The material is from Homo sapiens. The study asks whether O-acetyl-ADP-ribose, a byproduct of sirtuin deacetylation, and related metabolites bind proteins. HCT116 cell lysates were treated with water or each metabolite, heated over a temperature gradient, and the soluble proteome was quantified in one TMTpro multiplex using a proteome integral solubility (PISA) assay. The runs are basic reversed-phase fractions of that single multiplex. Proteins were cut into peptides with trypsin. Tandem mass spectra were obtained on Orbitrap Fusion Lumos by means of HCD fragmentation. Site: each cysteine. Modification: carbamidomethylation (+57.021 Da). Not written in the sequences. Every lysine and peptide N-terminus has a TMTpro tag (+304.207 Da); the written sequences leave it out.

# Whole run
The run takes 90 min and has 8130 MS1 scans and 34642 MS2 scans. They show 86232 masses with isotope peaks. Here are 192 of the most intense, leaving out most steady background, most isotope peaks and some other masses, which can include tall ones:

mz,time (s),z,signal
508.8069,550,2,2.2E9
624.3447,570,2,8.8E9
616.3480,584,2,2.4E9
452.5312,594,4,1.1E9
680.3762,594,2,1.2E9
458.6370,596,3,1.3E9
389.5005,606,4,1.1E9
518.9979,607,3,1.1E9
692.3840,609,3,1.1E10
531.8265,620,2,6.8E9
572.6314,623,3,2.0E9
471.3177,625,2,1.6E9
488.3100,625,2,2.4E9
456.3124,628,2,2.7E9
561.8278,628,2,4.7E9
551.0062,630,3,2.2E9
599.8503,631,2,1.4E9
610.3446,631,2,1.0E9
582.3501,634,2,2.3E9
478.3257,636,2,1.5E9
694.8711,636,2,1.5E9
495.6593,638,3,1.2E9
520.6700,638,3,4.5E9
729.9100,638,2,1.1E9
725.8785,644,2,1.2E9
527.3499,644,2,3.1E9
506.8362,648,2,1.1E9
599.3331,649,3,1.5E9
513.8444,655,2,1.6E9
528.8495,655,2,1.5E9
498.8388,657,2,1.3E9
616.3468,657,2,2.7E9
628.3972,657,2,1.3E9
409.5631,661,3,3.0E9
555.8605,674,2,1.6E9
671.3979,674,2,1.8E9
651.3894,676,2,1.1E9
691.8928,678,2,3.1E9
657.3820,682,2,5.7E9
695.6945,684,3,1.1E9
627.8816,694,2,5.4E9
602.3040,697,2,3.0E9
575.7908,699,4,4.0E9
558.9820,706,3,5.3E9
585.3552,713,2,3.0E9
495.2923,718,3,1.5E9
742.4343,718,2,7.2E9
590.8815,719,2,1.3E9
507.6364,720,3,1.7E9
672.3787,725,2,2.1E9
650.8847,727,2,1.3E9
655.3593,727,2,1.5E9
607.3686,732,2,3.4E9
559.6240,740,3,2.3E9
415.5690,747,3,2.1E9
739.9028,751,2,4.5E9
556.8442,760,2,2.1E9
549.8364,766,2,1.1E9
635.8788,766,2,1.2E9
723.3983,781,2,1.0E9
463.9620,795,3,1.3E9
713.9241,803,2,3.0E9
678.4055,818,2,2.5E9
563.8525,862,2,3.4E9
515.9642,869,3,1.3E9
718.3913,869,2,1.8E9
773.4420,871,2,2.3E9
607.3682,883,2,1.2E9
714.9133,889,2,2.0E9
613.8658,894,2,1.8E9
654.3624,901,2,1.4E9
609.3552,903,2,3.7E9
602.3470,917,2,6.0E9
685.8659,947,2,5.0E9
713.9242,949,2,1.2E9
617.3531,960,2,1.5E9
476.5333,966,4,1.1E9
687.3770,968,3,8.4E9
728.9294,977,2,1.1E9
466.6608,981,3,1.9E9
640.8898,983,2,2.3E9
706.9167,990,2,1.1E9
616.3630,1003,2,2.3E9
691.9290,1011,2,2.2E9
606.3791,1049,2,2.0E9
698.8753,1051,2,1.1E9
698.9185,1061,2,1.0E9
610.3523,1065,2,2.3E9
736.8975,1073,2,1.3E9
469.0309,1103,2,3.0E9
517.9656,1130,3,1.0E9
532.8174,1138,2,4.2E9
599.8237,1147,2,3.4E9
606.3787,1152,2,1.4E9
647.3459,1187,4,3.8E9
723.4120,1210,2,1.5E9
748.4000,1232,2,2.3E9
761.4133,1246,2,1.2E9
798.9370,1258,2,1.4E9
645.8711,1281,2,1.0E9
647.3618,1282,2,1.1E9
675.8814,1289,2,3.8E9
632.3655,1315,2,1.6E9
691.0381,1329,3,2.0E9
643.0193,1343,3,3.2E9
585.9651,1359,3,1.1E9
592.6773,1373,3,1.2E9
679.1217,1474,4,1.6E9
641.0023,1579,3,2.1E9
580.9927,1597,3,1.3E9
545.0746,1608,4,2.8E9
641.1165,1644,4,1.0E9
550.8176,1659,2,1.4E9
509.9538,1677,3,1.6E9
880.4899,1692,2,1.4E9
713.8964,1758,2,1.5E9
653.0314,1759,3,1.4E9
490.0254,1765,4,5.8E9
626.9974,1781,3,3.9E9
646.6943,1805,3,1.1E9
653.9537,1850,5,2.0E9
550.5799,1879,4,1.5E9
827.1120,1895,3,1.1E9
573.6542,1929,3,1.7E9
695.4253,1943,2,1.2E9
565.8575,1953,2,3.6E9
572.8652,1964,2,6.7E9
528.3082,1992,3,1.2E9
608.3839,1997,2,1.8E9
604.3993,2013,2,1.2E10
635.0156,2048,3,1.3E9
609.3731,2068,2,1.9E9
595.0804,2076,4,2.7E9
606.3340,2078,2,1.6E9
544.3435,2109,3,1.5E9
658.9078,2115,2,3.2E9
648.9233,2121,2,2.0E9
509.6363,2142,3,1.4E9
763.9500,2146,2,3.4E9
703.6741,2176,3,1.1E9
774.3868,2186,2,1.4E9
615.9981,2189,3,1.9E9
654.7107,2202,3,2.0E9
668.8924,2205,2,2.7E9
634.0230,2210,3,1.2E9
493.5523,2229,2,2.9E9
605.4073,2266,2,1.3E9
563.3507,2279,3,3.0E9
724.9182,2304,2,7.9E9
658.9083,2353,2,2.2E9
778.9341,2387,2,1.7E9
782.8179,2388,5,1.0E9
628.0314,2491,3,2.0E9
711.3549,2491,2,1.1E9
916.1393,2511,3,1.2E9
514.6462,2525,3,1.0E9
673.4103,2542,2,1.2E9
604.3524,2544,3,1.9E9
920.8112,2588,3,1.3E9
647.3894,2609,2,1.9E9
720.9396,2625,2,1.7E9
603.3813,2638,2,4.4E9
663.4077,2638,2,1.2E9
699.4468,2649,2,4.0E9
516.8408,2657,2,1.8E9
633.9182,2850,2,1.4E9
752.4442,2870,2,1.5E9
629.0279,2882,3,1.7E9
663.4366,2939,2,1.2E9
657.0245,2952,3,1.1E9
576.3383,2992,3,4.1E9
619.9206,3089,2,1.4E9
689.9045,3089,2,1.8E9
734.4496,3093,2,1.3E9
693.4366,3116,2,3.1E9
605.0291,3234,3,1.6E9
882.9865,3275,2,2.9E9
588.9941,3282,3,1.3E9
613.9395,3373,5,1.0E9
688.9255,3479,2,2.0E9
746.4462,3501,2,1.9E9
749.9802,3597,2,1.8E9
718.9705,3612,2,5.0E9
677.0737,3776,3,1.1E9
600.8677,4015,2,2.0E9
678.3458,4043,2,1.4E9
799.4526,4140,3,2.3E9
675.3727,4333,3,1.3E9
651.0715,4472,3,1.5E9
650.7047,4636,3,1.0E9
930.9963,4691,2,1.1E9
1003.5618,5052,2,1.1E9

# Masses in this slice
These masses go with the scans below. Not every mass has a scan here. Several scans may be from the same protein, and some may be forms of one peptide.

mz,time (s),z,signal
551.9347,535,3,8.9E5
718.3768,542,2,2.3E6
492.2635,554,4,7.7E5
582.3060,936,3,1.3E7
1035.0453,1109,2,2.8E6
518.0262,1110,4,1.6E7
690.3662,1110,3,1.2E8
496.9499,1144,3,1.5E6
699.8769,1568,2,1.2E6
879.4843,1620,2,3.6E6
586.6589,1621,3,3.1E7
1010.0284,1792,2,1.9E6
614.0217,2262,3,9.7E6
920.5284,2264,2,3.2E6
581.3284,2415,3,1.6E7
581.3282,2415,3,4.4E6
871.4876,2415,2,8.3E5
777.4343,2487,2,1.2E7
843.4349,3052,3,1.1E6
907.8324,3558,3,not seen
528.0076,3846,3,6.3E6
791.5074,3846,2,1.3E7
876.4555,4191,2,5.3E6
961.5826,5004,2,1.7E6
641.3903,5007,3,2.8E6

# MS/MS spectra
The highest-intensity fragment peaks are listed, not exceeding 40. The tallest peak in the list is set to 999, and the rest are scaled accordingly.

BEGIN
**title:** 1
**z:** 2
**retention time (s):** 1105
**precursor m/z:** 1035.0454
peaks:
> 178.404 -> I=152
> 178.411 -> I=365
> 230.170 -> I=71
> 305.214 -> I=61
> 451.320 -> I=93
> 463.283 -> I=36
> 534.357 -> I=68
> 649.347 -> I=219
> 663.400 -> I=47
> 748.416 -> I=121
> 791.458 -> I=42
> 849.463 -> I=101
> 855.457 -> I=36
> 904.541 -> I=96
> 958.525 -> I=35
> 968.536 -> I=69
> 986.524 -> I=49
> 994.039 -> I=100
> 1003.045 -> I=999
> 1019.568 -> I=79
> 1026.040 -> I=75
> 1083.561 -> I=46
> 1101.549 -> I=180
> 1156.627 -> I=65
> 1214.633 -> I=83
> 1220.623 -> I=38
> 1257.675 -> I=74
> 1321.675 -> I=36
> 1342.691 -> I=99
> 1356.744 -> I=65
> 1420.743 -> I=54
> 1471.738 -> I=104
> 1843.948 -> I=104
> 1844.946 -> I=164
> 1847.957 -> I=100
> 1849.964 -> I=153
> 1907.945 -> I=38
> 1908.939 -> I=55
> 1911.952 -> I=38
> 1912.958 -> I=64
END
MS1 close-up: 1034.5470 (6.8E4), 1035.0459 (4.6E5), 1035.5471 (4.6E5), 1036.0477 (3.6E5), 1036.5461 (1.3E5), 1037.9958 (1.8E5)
Explained peaks:
- y1 +K, 451.320
- y4 +QEM[+15.9949], 855.457
- y5 +L, 968.536
- y6 +D, 1083.561
- y7 +H, 1220.623
- y8 +T, 1321.675
- y9 +V, 1420.743
- b2 +GT, 463.283
- b4 +AD, 649.347
- b5 +V, 748.416
- b6 +T, 849.463
- b7 +H, 986.524
- b8 +D, 1101.549
- b9 +L, 1214.633
- b10 +Q, 1342.691
- b11 +E, 1471.738
- y2-CH4SO, 534.357
- y3-CH4SO, 663.400
- y4-CH4SO, 791.458
- y5-CH4SO, 904.541
- y6-CH4SO, 1019.568
- y7-CH4SO, 1156.627
- y8-CH4SO, 1257.675
- y9-CH4SO, 1356.744
- a7, 958.525
- p-CH4SO++, 1003.045
- p-H2O++, 1026.040
- tag ion, 305.214
Proposed peptides: {"GTADVTHDLQEM[+15.9949]K": "99%"}
Protein: Solute carrier family 2, facilitated glucose transporter member 1 (SLC2A1, P11166)

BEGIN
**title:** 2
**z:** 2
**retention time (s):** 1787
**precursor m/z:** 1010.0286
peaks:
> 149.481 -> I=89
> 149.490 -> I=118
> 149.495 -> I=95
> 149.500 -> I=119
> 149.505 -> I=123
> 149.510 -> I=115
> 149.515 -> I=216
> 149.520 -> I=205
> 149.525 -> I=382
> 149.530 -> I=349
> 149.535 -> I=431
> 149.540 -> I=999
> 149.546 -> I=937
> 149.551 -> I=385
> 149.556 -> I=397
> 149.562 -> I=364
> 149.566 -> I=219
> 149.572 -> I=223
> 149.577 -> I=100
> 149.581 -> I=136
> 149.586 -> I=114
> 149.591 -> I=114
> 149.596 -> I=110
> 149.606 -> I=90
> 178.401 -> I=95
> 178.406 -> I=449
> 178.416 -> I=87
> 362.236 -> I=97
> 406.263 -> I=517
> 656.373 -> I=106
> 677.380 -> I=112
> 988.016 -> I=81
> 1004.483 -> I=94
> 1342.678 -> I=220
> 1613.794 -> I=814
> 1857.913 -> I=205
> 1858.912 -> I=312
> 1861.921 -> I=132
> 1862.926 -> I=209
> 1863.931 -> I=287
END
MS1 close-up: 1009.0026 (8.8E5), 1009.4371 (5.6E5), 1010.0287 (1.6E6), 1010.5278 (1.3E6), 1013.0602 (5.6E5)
Explained peaks:
- y6, 656.373
- y9 +SCT, 1004.483
- y12 +PLQ, 1342.678
- y15 +PSS, 1613.794
- b1 +T, 406.263
- b4 +PSS, 677.380
Proposed peptides: {"TPSSPLQSCTPSLSPR": "90%"}
Protein: Adrenocortical dysplasia protein homolog (ACD, Q96AP0)

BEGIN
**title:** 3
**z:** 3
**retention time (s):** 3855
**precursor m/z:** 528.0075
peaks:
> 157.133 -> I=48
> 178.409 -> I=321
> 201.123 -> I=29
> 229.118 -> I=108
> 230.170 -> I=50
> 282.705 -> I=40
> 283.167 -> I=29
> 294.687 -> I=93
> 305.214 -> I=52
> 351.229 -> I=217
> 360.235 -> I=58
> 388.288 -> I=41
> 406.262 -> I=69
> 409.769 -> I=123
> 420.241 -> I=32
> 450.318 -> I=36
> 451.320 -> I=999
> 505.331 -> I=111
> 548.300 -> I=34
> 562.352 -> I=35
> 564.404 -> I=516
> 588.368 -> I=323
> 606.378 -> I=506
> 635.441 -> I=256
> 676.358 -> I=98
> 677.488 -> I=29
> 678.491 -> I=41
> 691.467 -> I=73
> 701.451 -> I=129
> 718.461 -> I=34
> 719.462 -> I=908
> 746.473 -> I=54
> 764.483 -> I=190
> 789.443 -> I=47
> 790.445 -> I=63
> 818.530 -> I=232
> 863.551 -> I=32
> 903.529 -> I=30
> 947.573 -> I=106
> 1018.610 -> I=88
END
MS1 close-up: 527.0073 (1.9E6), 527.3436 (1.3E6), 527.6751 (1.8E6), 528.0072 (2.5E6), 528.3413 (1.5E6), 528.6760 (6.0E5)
Explained peaks:
- y1 +K, 451.320
- y2 +I, 564.404
- y2++, 282.705
- y3 +A, 635.441
- y4 +E, 764.483
- y5 +V, 863.551
- b1 +T, 406.262
- b2 +V, 505.331
- b3 +T, 606.378
- b4 +L, 719.462
- b5 +V, 818.530
- b6 +E, 947.573
- b7 +A, 1018.610
- y4-H2O, 746.473
- b3-H2O, 588.368
- b4-H2O, 701.451
- a4, 691.467
- internal VT, 201.123
- internal VE, 229.118
- tag ion, 305.214
Proposed peptides: {"TVTLVEAIK": "99%"}
Protein: Helicase MOV-10 (MOV10, Q9HCE1)

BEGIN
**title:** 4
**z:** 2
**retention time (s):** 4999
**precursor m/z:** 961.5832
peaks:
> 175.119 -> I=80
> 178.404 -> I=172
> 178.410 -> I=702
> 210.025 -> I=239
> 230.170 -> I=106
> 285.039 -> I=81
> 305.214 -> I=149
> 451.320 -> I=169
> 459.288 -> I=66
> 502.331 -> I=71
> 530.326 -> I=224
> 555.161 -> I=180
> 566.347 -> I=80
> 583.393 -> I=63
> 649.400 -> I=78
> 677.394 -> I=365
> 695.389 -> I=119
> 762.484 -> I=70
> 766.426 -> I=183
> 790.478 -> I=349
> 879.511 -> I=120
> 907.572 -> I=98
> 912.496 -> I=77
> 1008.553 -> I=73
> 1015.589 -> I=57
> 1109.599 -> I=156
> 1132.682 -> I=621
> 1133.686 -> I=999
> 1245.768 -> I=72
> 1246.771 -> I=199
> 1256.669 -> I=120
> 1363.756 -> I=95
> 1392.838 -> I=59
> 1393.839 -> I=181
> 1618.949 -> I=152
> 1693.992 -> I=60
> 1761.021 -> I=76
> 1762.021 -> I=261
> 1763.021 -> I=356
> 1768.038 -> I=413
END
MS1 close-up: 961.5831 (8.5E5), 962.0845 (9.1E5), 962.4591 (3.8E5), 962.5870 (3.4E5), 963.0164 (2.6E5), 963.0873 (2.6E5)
Explained peaks:
- y1 +R, 175.119
- y5, 583.393
- y8 +PVQ, 907.572
- y11 +PGA, 1132.682
- y12 +I, 1245.768
- y13 +F, 1392.838
- b2 +PG, 459.288
- b3 +A, 530.326
- b4 +F, 677.394
- b5 +I, 790.478
- b8 +PGA, 1015.589
- a3, 502.331
- a4, 649.400
- a5, 762.484
- tag ion, 305.214
Proposed peptides: {"PGAFIPGAPVQPVVLR": "90%"}
Protein: Lysophosphatidylcholine acyltransferase 1 (LPCAT1, Q8NF37)

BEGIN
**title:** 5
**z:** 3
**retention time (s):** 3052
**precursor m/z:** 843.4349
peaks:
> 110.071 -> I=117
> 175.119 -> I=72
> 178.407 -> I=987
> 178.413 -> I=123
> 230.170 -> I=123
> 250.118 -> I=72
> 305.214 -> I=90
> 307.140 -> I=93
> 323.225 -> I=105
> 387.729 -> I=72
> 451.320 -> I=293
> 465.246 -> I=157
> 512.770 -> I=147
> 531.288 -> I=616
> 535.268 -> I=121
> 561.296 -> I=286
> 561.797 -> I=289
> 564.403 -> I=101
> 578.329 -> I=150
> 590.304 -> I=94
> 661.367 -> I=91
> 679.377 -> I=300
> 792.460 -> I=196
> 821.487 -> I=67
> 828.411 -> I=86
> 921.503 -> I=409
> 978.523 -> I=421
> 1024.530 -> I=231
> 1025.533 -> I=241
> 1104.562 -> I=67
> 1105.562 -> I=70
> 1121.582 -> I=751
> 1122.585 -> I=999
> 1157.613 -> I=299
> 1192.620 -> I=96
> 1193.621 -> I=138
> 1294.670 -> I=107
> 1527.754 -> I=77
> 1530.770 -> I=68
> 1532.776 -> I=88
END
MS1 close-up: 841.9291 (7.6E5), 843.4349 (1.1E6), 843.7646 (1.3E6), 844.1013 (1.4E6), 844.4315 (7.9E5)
Explained peaks:
- y1 +R, 175.119
- y5, 590.304
- y7 +TH, 828.411
- y9 +PV, 1024.530
- y9++, 512.770
- y10 +P, 1121.582
- y10++, 561.296
- y11 +A, 1192.620
- b1 +C, 465.246
- b2 +L, 578.329
- b3 +T, 679.377
- b4 +L, 792.460
- b5 +E, 921.503
- b6 +G, 978.523
- y10-NH3, 1104.562
- b3-H2O, 661.367
- imm H, 110.071
- tag ion, 305.214
- y10++ 13C, 561.797
- y9 13C, 1025.533
- y10-NH3 13C, 1105.562
- y10 13C, 1122.585
- y11 13C, 1193.621
Proposed peptides: {"CLTLEGPCTAPPVTHWAASR": "90%"}
Protein: Adrenocortical dysplasia protein homolog (ACD, Q96AP0)

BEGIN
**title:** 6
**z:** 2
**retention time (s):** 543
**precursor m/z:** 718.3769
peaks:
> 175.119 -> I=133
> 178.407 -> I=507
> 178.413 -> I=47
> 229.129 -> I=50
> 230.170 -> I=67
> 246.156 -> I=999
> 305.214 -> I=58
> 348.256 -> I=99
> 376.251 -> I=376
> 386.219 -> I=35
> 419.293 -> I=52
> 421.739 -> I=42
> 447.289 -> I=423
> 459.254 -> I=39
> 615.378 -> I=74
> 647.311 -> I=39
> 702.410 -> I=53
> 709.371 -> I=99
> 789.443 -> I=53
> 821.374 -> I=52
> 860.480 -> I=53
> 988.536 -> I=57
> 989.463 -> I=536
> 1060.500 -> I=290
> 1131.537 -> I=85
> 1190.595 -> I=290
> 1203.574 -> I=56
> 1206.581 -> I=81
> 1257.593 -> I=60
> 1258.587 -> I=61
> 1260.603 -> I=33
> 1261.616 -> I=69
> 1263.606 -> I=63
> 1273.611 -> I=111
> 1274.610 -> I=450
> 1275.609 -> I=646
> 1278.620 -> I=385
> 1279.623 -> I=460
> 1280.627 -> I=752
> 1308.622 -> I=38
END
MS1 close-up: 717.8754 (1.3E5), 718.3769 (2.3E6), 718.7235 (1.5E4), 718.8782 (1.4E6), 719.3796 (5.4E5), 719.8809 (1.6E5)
Explained peaks:
- y1 +R, 175.119
- y2 +A, 246.156
- y7, 647.311
- y9 +SS, 821.374
- y11 +PA, 989.463
- y12 +A, 1060.500
- b1 +A, 376.251
- b2 +A, 447.289
- b4 +PA, 615.378
- b5 +S, 702.410
- b6 +S, 789.443
- b7 +A, 860.480
- b9 +GA, 988.536
- b11 +SD, 1190.595
- y2-NH3, 229.129
- a1, 348.256
- a2, 419.293
- p-H2O++, 709.371
- tag ion, 305.214
Proposed peptides: {"AAPASSAGASDAR": "99%"}
Protein: Lysophosphatidylcholine acyltransferase 1 (LPCAT1, Q8NF37)

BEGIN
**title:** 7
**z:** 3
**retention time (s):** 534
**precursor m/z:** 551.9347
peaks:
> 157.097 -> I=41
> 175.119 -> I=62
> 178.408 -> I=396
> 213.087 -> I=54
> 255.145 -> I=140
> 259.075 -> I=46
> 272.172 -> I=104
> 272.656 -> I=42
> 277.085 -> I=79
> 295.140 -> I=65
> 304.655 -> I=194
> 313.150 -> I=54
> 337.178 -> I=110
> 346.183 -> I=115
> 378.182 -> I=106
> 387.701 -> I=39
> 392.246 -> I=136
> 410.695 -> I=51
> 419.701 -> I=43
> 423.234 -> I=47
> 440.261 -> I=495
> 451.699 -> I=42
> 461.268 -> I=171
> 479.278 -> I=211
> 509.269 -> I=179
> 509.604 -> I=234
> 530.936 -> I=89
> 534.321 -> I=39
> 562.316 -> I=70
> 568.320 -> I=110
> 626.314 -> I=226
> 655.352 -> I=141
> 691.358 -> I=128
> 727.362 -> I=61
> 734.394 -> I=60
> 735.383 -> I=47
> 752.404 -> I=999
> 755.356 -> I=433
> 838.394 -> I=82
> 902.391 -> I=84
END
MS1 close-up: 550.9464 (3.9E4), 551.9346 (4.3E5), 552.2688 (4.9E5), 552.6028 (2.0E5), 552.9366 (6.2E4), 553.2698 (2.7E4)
Explained peaks:
- y1 +R, 175.119
- y2 +P, 272.172
- y4 +PA, 440.261
- y5 +Q, 568.320
- y6 +S, 655.352
- y7 +P, 752.404
- b1 +S, 392.246
- b2 +S, 479.278
- b3 +M[+15.9949], 626.314
- b4 +E, 755.356
- b5 +M[+15.9949], 902.391
- y2-NH3, 255.145
- y4-NH3, 423.234
- y7-H2O, 734.394
- y7-NH3, 735.383
- b2-H2O, 461.268
- b3-CH4SO, 562.316
- b4-CH4SO, 691.358
- b5-CH4SO, 838.394
- a4, 727.362
- internal M[+15.9949]E-H2O, 259.075
- internal M[+15.9949]E, 277.085
- internal PSQ-H2O, 295.140
- internal PSQ, 313.150
Proposed peptides: {"SSM[+15.9949]EM[+15.9949]PSQPAPR": "99%"}
Protein: Ubiquitin carboxyl-terminal hydrolase 28 (USP28, Q96RU2)

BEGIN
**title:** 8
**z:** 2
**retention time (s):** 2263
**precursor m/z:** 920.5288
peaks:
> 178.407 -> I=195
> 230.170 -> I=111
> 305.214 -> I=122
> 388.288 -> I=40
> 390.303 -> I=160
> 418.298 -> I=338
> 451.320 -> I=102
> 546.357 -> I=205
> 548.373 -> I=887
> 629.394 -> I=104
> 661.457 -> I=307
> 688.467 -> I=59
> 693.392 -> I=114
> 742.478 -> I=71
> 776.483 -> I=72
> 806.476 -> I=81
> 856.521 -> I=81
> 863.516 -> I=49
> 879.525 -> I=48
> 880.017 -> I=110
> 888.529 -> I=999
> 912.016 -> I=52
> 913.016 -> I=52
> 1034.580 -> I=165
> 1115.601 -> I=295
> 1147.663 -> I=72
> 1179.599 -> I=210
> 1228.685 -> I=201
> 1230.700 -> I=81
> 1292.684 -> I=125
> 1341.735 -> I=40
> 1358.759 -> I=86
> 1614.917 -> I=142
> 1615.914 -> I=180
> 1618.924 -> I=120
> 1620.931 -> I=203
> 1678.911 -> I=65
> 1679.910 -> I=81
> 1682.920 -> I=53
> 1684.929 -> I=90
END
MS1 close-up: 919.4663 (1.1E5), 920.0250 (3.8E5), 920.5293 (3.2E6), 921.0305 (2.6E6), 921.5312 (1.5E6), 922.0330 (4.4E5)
Explained peaks:
- y1 +K, 451.320
- y2 +P, 548.373
- y3 +L, 661.457
- y4 +D, 776.483
- y5 +S, 863.516
- y7 +NG, 1034.580
- y8 +I, 1147.663
- b1 +I, 418.298
- b2 +Q, 546.357
- b3 +M[+15.9949], 693.392
- b4 +I, 806.476
- b8, 1179.599
- b9 +L, 1292.684
- y9-CH4SO, 1230.700
- y10-CH4SO, 1358.759
- b3-CH4SO, 629.394
- b4-CH4SO, 742.478
- b5-CH4SO, 856.521
- b8-CH4SO, 1115.601
- b9-CH4SO, 1228.685
- a1, 390.303
- p-CH4SO++, 888.529
- p-NH3++, 912.016
- tag ion, 305.214
Proposed peptides: {"IQM[+15.9949]INGSDLPK": "99%"}
Protein: Protein LTV1 homolog (LTV1, Q96GA3)

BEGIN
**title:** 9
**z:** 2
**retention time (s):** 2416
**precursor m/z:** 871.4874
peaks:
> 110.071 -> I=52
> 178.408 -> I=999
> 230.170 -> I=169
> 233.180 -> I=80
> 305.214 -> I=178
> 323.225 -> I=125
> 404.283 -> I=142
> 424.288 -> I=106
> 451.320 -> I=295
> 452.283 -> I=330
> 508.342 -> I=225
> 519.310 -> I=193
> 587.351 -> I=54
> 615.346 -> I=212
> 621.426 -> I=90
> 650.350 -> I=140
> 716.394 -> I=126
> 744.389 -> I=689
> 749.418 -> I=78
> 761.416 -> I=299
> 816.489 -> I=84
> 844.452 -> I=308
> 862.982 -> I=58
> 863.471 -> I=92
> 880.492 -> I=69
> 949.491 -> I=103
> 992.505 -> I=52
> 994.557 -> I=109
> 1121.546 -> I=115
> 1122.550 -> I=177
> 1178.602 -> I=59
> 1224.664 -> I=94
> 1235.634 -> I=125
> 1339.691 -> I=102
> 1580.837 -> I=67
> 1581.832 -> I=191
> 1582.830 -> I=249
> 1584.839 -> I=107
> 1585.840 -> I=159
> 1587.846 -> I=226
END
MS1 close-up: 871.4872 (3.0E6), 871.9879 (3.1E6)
Explained peaks:
- y1 +K, 451.320
- y2 +G, 508.342
- y3 +I, 621.426
- b1 +V, 404.283
- b2 +D, 519.310
- b3 +M, 650.350
- b4 +V, 749.418
- b6 +NE, 992.505
- b7 +E, 1121.546
- p-NH3++, 862.982
- tag ion, 305.214
Proposed peptides: {"VDMVNEEIGK": "99%"}
Protein: Elongation factor-like GTPase 1 (EFL1, Q7Z2Z2)

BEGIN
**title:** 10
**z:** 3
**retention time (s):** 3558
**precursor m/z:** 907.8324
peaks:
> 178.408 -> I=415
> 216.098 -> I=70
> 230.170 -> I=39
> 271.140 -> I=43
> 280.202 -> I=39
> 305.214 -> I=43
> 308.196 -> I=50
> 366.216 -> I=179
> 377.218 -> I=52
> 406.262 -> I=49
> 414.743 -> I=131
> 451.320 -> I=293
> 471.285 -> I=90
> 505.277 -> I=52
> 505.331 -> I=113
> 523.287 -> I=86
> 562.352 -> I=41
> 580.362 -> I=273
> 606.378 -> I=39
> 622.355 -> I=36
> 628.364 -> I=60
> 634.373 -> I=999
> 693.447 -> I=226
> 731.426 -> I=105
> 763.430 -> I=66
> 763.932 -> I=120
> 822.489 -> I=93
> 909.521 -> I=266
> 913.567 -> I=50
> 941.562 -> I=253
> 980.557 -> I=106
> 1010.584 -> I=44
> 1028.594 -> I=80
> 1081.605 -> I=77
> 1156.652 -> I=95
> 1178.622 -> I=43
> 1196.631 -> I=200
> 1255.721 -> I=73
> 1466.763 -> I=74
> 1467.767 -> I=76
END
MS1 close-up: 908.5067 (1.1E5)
Explained peaks:
- y1 +K, 451.320
- y2 +E, 580.362
- y3 +L, 693.447
- y4 +E, 822.489
- y5 +S, 909.521
- y6 +A, 980.557
- y7 +T, 1081.605
- y8 +D, 1196.631
- y11 +GNV, 1466.763
- b1 +T, 406.262
- b2 +V, 505.331
- b3 +E, 634.373
- b4 +P, 731.426
- b6 +PI, 941.562
- b7 +S, 1028.594
- b8 +Q, 1156.652
- b9 +V, 1255.721
- y2-H2O, 562.352
- y8-H2O, 1178.622
- b7-H2O, 1010.584
- a3, 606.378
- a6, 913.567
- internal SQ, 216.098
- internal VGN, 271.140
- internal PPI, 308.196
- internal PPISQ, 523.287
- internal PPISQV, 622.355
- tag ion, 305.214
- y11 13C, 1467.767
Proposed peptides: {"TVEPPISQVGNVDTASELEK": "99%"}
Protein: SR-related and CTD-associated factor 4 (SCAF4, O95104)

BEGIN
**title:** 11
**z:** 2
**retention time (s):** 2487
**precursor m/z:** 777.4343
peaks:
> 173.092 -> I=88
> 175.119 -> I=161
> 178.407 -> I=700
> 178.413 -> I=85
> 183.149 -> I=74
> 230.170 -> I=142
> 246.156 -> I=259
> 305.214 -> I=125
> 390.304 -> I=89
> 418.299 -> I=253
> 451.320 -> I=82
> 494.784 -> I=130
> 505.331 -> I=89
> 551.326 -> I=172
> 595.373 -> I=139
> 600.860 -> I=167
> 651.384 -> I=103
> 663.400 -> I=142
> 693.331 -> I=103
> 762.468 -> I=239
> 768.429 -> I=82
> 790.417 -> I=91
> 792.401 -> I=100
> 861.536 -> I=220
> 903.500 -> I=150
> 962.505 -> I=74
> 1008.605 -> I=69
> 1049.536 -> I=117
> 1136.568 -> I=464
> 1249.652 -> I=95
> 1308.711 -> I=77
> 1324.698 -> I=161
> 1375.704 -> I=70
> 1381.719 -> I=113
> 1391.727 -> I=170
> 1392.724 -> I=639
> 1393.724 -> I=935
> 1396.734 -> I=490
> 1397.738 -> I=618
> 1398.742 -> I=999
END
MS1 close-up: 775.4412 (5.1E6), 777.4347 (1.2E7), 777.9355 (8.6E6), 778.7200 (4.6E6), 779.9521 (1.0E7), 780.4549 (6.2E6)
Explained peaks:
- y1 +R, 175.119
- y2 +A, 246.156
- y7, 693.331
- y8 +V, 792.401
- y10 +AV, 962.505
- y11 +S, 1049.536
- y12 +S, 1136.568
- b1 +L, 418.299
- b2 +S, 505.331
- b4 +SA, 663.400
- b5 +V, 762.468
- b6 +V, 861.536
- b7 +F, 1008.605
- b11, 1308.711
- a1, 390.304
- p-H2O++, 768.429
- tag ion, 305.214
Proposed peptides: {"LSSAVVFGGGEAR": "99%"}
Protein: Nibrin (NBN, O60934)

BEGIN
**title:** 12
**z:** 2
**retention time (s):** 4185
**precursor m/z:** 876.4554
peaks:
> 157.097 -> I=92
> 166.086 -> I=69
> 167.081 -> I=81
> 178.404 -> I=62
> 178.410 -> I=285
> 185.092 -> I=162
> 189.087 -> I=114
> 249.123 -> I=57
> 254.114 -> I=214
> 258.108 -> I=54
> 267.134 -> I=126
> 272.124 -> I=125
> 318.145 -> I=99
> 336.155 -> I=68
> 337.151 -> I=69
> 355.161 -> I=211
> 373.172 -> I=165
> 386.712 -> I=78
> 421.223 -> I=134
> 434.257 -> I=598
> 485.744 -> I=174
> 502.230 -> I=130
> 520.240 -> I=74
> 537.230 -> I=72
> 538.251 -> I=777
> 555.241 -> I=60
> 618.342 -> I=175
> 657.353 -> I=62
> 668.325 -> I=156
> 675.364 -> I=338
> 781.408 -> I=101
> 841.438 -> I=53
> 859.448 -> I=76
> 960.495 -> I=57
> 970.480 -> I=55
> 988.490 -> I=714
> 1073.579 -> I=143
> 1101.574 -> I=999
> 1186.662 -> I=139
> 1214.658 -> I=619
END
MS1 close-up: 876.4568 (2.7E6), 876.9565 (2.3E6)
Explained peaks:
- y1 +F, 166.086
- y2 +T, 267.134
- y5 +PSS, 538.251
- b1 +E, 434.257
- b3 +PS, 618.342
- b4 +G, 675.364
- b6 +PS, 859.448
- b7 +E, 988.490
- b8 +L, 1101.574
- b9 +I, 1214.658
- y2-H2O, 249.123
- y3-H2O, 336.155
- y5-H2O, 520.240
- b4-H2O, 657.353
- b6-H2O, 841.438
- b7-H2O, 970.480
- a7, 960.495
- a8, 1073.579
- a9, 1186.662
- internal PS-CO, 157.097
- internal PS-H2O, 167.081
- internal PS, 185.092
- internal ST, 189.087
- internal PSS-H2O, 254.114
- internal PSS, 272.124
- internal PSST, 373.172
- internal PSGPSE, 555.241
Proposed peptides: {"EPSGPSELIPSSTF": "99%"}
Protein: Protein LTV1 homolog (LTV1, Q96GA3)

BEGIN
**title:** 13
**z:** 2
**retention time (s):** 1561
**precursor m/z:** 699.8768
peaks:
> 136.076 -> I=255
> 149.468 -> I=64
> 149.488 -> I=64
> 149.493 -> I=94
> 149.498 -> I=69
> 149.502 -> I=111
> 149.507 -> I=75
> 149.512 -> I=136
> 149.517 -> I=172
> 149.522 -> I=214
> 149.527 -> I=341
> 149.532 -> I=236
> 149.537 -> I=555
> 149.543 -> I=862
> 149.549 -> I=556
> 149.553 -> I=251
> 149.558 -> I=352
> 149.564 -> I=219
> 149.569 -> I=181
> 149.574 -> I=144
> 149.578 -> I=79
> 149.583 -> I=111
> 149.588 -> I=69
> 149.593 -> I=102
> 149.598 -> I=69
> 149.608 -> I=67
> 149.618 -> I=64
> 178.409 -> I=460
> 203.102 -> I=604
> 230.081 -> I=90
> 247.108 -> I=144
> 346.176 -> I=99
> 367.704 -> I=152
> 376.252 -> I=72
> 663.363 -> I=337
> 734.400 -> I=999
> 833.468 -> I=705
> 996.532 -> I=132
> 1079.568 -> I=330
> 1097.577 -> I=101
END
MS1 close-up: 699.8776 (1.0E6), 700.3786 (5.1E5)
Explained peaks:
- y2 +PS, 203.102
- b1 +A, 376.252
- b4 +TGE, 663.363
- b5 +A, 734.400
- b6 +V, 833.468
- b7 +Y, 996.532
- b8 +T, 1097.577
- b8-H2O, 1079.568
- imm Y, 136.076
Proposed peptides: {"ATGEAVYTVPS": "99%"}
Protein: Adrenocortical dysplasia protein homolog (ACD, Q96AP0)

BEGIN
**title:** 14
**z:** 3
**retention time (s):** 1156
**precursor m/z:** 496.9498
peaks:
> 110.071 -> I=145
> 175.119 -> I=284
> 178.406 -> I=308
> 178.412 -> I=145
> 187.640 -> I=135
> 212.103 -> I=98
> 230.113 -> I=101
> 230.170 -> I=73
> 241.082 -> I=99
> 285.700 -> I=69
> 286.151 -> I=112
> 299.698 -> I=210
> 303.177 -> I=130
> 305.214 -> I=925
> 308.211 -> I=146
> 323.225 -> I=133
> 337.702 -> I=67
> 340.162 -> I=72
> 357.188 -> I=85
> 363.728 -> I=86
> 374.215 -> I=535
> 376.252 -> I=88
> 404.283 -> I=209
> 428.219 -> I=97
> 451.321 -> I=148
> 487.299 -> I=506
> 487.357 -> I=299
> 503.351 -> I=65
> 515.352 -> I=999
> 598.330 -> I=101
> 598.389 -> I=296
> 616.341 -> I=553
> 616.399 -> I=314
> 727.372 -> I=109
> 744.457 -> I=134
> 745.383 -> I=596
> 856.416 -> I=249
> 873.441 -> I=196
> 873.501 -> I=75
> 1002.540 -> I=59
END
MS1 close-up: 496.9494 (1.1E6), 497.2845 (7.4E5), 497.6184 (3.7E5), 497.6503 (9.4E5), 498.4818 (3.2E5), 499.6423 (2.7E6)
Explained peaks:
- y1 +R, 175.119
- y2 +Q, 303.177
- y3 +A, 374.215
- y4 +I, 487.299
- y5 +E, 616.341
- y6 +E, 745.383
- y7 +Q, 873.441
- b2 +PL, 515.352
- b3 +T, 616.399
- b4 +Q, 744.457
- b5 +E, 873.501
- b6 +E, 1002.540
- y2-NH3, 286.151
- y3-NH3, 357.188
- y5-H2O, 598.330
- y6-H2O, 727.372
- y7-NH3, 856.416
- y7-H2O++, 428.219
- b3-H2O, 598.389
- a2, 487.357
- internal TQ-H2O, 212.103
- internal TQ, 230.113
- tag ion, 305.214
Proposed peptides: {"PLTQEEIAQR": "99%"}
Protein: Elongation factor-like GTPase 1 (EFL1, Q7Z2Z2)

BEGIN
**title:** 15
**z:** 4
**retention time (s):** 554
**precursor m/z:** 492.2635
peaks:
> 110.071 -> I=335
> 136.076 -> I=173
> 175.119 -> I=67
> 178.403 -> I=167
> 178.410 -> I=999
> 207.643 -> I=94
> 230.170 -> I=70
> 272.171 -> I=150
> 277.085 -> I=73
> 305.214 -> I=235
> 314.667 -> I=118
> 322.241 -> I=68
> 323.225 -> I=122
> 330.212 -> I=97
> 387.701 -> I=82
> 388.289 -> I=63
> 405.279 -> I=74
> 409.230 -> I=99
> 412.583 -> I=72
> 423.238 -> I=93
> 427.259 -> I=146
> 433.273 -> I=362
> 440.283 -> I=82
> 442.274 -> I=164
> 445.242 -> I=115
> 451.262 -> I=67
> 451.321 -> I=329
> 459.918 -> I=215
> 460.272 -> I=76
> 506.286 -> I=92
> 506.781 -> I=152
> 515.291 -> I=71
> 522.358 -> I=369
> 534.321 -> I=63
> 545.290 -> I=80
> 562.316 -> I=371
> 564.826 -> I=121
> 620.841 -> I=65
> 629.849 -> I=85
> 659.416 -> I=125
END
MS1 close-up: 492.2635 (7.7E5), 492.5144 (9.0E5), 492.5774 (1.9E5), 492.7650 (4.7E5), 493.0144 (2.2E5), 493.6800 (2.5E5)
Explained peaks:
- y1 +K, 451.321
- y2 +A, 522.358
- y3 +H, 659.416
- y3++, 330.212
- y5++ +NQ, 451.262
- y6++ +Q, 515.291
- y7++ +V, 564.826
- b1 +Q, 433.273
- b2 +E, 562.316
- y6-NH3++, 506.781
- b2-NH3, 545.290
- a1, 405.279
- a2, 534.321
- internal EM[+15.9949], 277.085
- imm H, 110.071
- tag ion, 305.214
Proposed peptides: {"QEM[+15.9949]EVQNQHAK": "99%"}
Protein: Nibrin (NBN, O60934)

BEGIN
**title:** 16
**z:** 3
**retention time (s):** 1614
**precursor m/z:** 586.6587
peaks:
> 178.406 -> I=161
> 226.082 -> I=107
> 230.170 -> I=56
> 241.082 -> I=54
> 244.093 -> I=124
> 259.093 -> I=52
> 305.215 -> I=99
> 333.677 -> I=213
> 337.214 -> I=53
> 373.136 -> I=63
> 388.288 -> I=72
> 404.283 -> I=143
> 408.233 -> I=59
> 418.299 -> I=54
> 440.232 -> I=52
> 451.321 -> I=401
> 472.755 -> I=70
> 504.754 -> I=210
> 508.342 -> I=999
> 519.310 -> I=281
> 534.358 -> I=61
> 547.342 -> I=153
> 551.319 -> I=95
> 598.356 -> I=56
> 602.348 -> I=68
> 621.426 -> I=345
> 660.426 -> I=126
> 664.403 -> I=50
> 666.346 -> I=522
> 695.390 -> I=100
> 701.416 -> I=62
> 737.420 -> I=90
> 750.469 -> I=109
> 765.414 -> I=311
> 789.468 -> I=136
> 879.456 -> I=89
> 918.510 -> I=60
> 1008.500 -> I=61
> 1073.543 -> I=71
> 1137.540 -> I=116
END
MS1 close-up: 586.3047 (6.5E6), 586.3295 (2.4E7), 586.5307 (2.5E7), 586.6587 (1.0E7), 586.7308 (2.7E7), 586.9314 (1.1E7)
Relative to scan 9, this peptide measures about 15.99 Da heavier. Recurring here: that scan's b1, b2, y1, y2 and y3. Shifted by that mass: that scan's b3 to 666.346, b4 to 765.414, b6 to 1008.500, b7 to 1137.540.
Explained peaks:
- y1 +K, 451.321
- y2 +G, 508.342
- y3 +I, 621.426
- y4 +E, 750.469
- b1 +V, 404.283
- b2 +D, 519.310
- b3 +M[+15.9949], 666.346
- b4 +V, 765.414
- b5 +N, 879.456
- b6 +E, 1008.500
- b7 +E, 1137.540
- b3-CH4SO, 602.348
- b4-CH4SO, 701.416
- b7-CH4SO, 1073.543
- a4, 737.420
- internal NE-H2O, 226.082
- internal EE-H2O, 241.082
- internal NE, 244.093
- internal EE, 259.093
- internal NEE, 373.136
- tag ion, 305.215
Proposed peptides: {"VDM[+15.9949]VNEEIGK": "99%"}
Protein: Elongation factor-like GTPase 1 (EFL1, Q7Z2Z2)

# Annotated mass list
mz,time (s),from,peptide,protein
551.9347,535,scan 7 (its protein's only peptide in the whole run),SSM[+15.9949]EM[+15.9949]PSQPAPR,USP28 (rests on one peptide)
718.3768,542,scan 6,AAPASSAGASDAR,LPCAT1
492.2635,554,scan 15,QEM[+15.9949]EVQNQHAK,NBN
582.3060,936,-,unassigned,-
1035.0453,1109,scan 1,GTADVTHDLQEM[+15.9949]K,SLC2A1
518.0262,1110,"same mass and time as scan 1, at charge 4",GTADVTHDLQEM[+15.9949]K,SLC2A1
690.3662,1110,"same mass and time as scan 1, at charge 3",GTADVTHDLQEM[+15.9949]K,SLC2A1
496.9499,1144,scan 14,PLTQEEIAQR,EFL1
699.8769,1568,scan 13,ATGEAVYTVPS,ACD
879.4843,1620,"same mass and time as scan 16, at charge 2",VDM[+15.9949]VNEEIGK,EFL1
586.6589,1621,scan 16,VDM[+15.9949]VNEEIGK,EFL1
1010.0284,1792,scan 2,TPSSPLQSCTPSLSPR,ACD
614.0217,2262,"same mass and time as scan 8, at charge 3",IQM[+15.9949]INGSDLPK,LTV1
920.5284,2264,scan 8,IQM[+15.9949]INGSDLPK,LTV1
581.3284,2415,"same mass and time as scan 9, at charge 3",VDMVNEEIGK,EFL1
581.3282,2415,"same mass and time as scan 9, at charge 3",VDMVNEEIGK,EFL1
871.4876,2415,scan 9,VDMVNEEIGK,EFL1
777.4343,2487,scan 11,LSSAVVFGGGEAR,NBN
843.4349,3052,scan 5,CLTLEGPCTAPPVTHWAASR,ACD
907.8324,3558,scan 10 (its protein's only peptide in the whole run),TVEPPISQVGNVDTASELEK,SCAF4 (rests on one peptide)
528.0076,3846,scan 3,TVTLVEAIK,MOV10
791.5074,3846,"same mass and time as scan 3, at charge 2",TVTLVEAIK,MOV10
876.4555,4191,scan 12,EPSGPSELIPSSTF,LTV1
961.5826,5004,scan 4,PGAFIPGAPVQPVVLR,LPCAT1
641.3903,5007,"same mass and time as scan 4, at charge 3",PGAFIPGAPVQPVVLR,LPCAT1

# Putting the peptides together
- Scans 2, 5 and 13: 3 peptides of Adrenocortical dysplasia protein homolog (ACD, Q96AP0). These scans cover residues 192-211, 214-224 and 336-351 of its 458 residues.
- Scans 4 and 6: 2 peptides of Lysophosphatidylcholine acyltransferase 1 (LPCAT1, Q8NF37). These scans cover residues 10-22 and 222-237 of its 534 residues.
- Scans 8 and 12: 2 peptides of Protein LTV1 homolog (LTV1, Q96GA3). These scans cover residues 74-87 and 402-412 of its 475 residues.
- Scans 9, 14 and 16: 2 peptides of Elongation factor-like GTPase 1 (EFL1, Q7Z2Z2). These scans cover residues 432-441 and 702-711 of its 1120 residues.
- Scans 11 and 15: 2 peptides of Nibrin (NBN, O60934). These scans cover residues 238-250 and 725-735 of its 754 residues.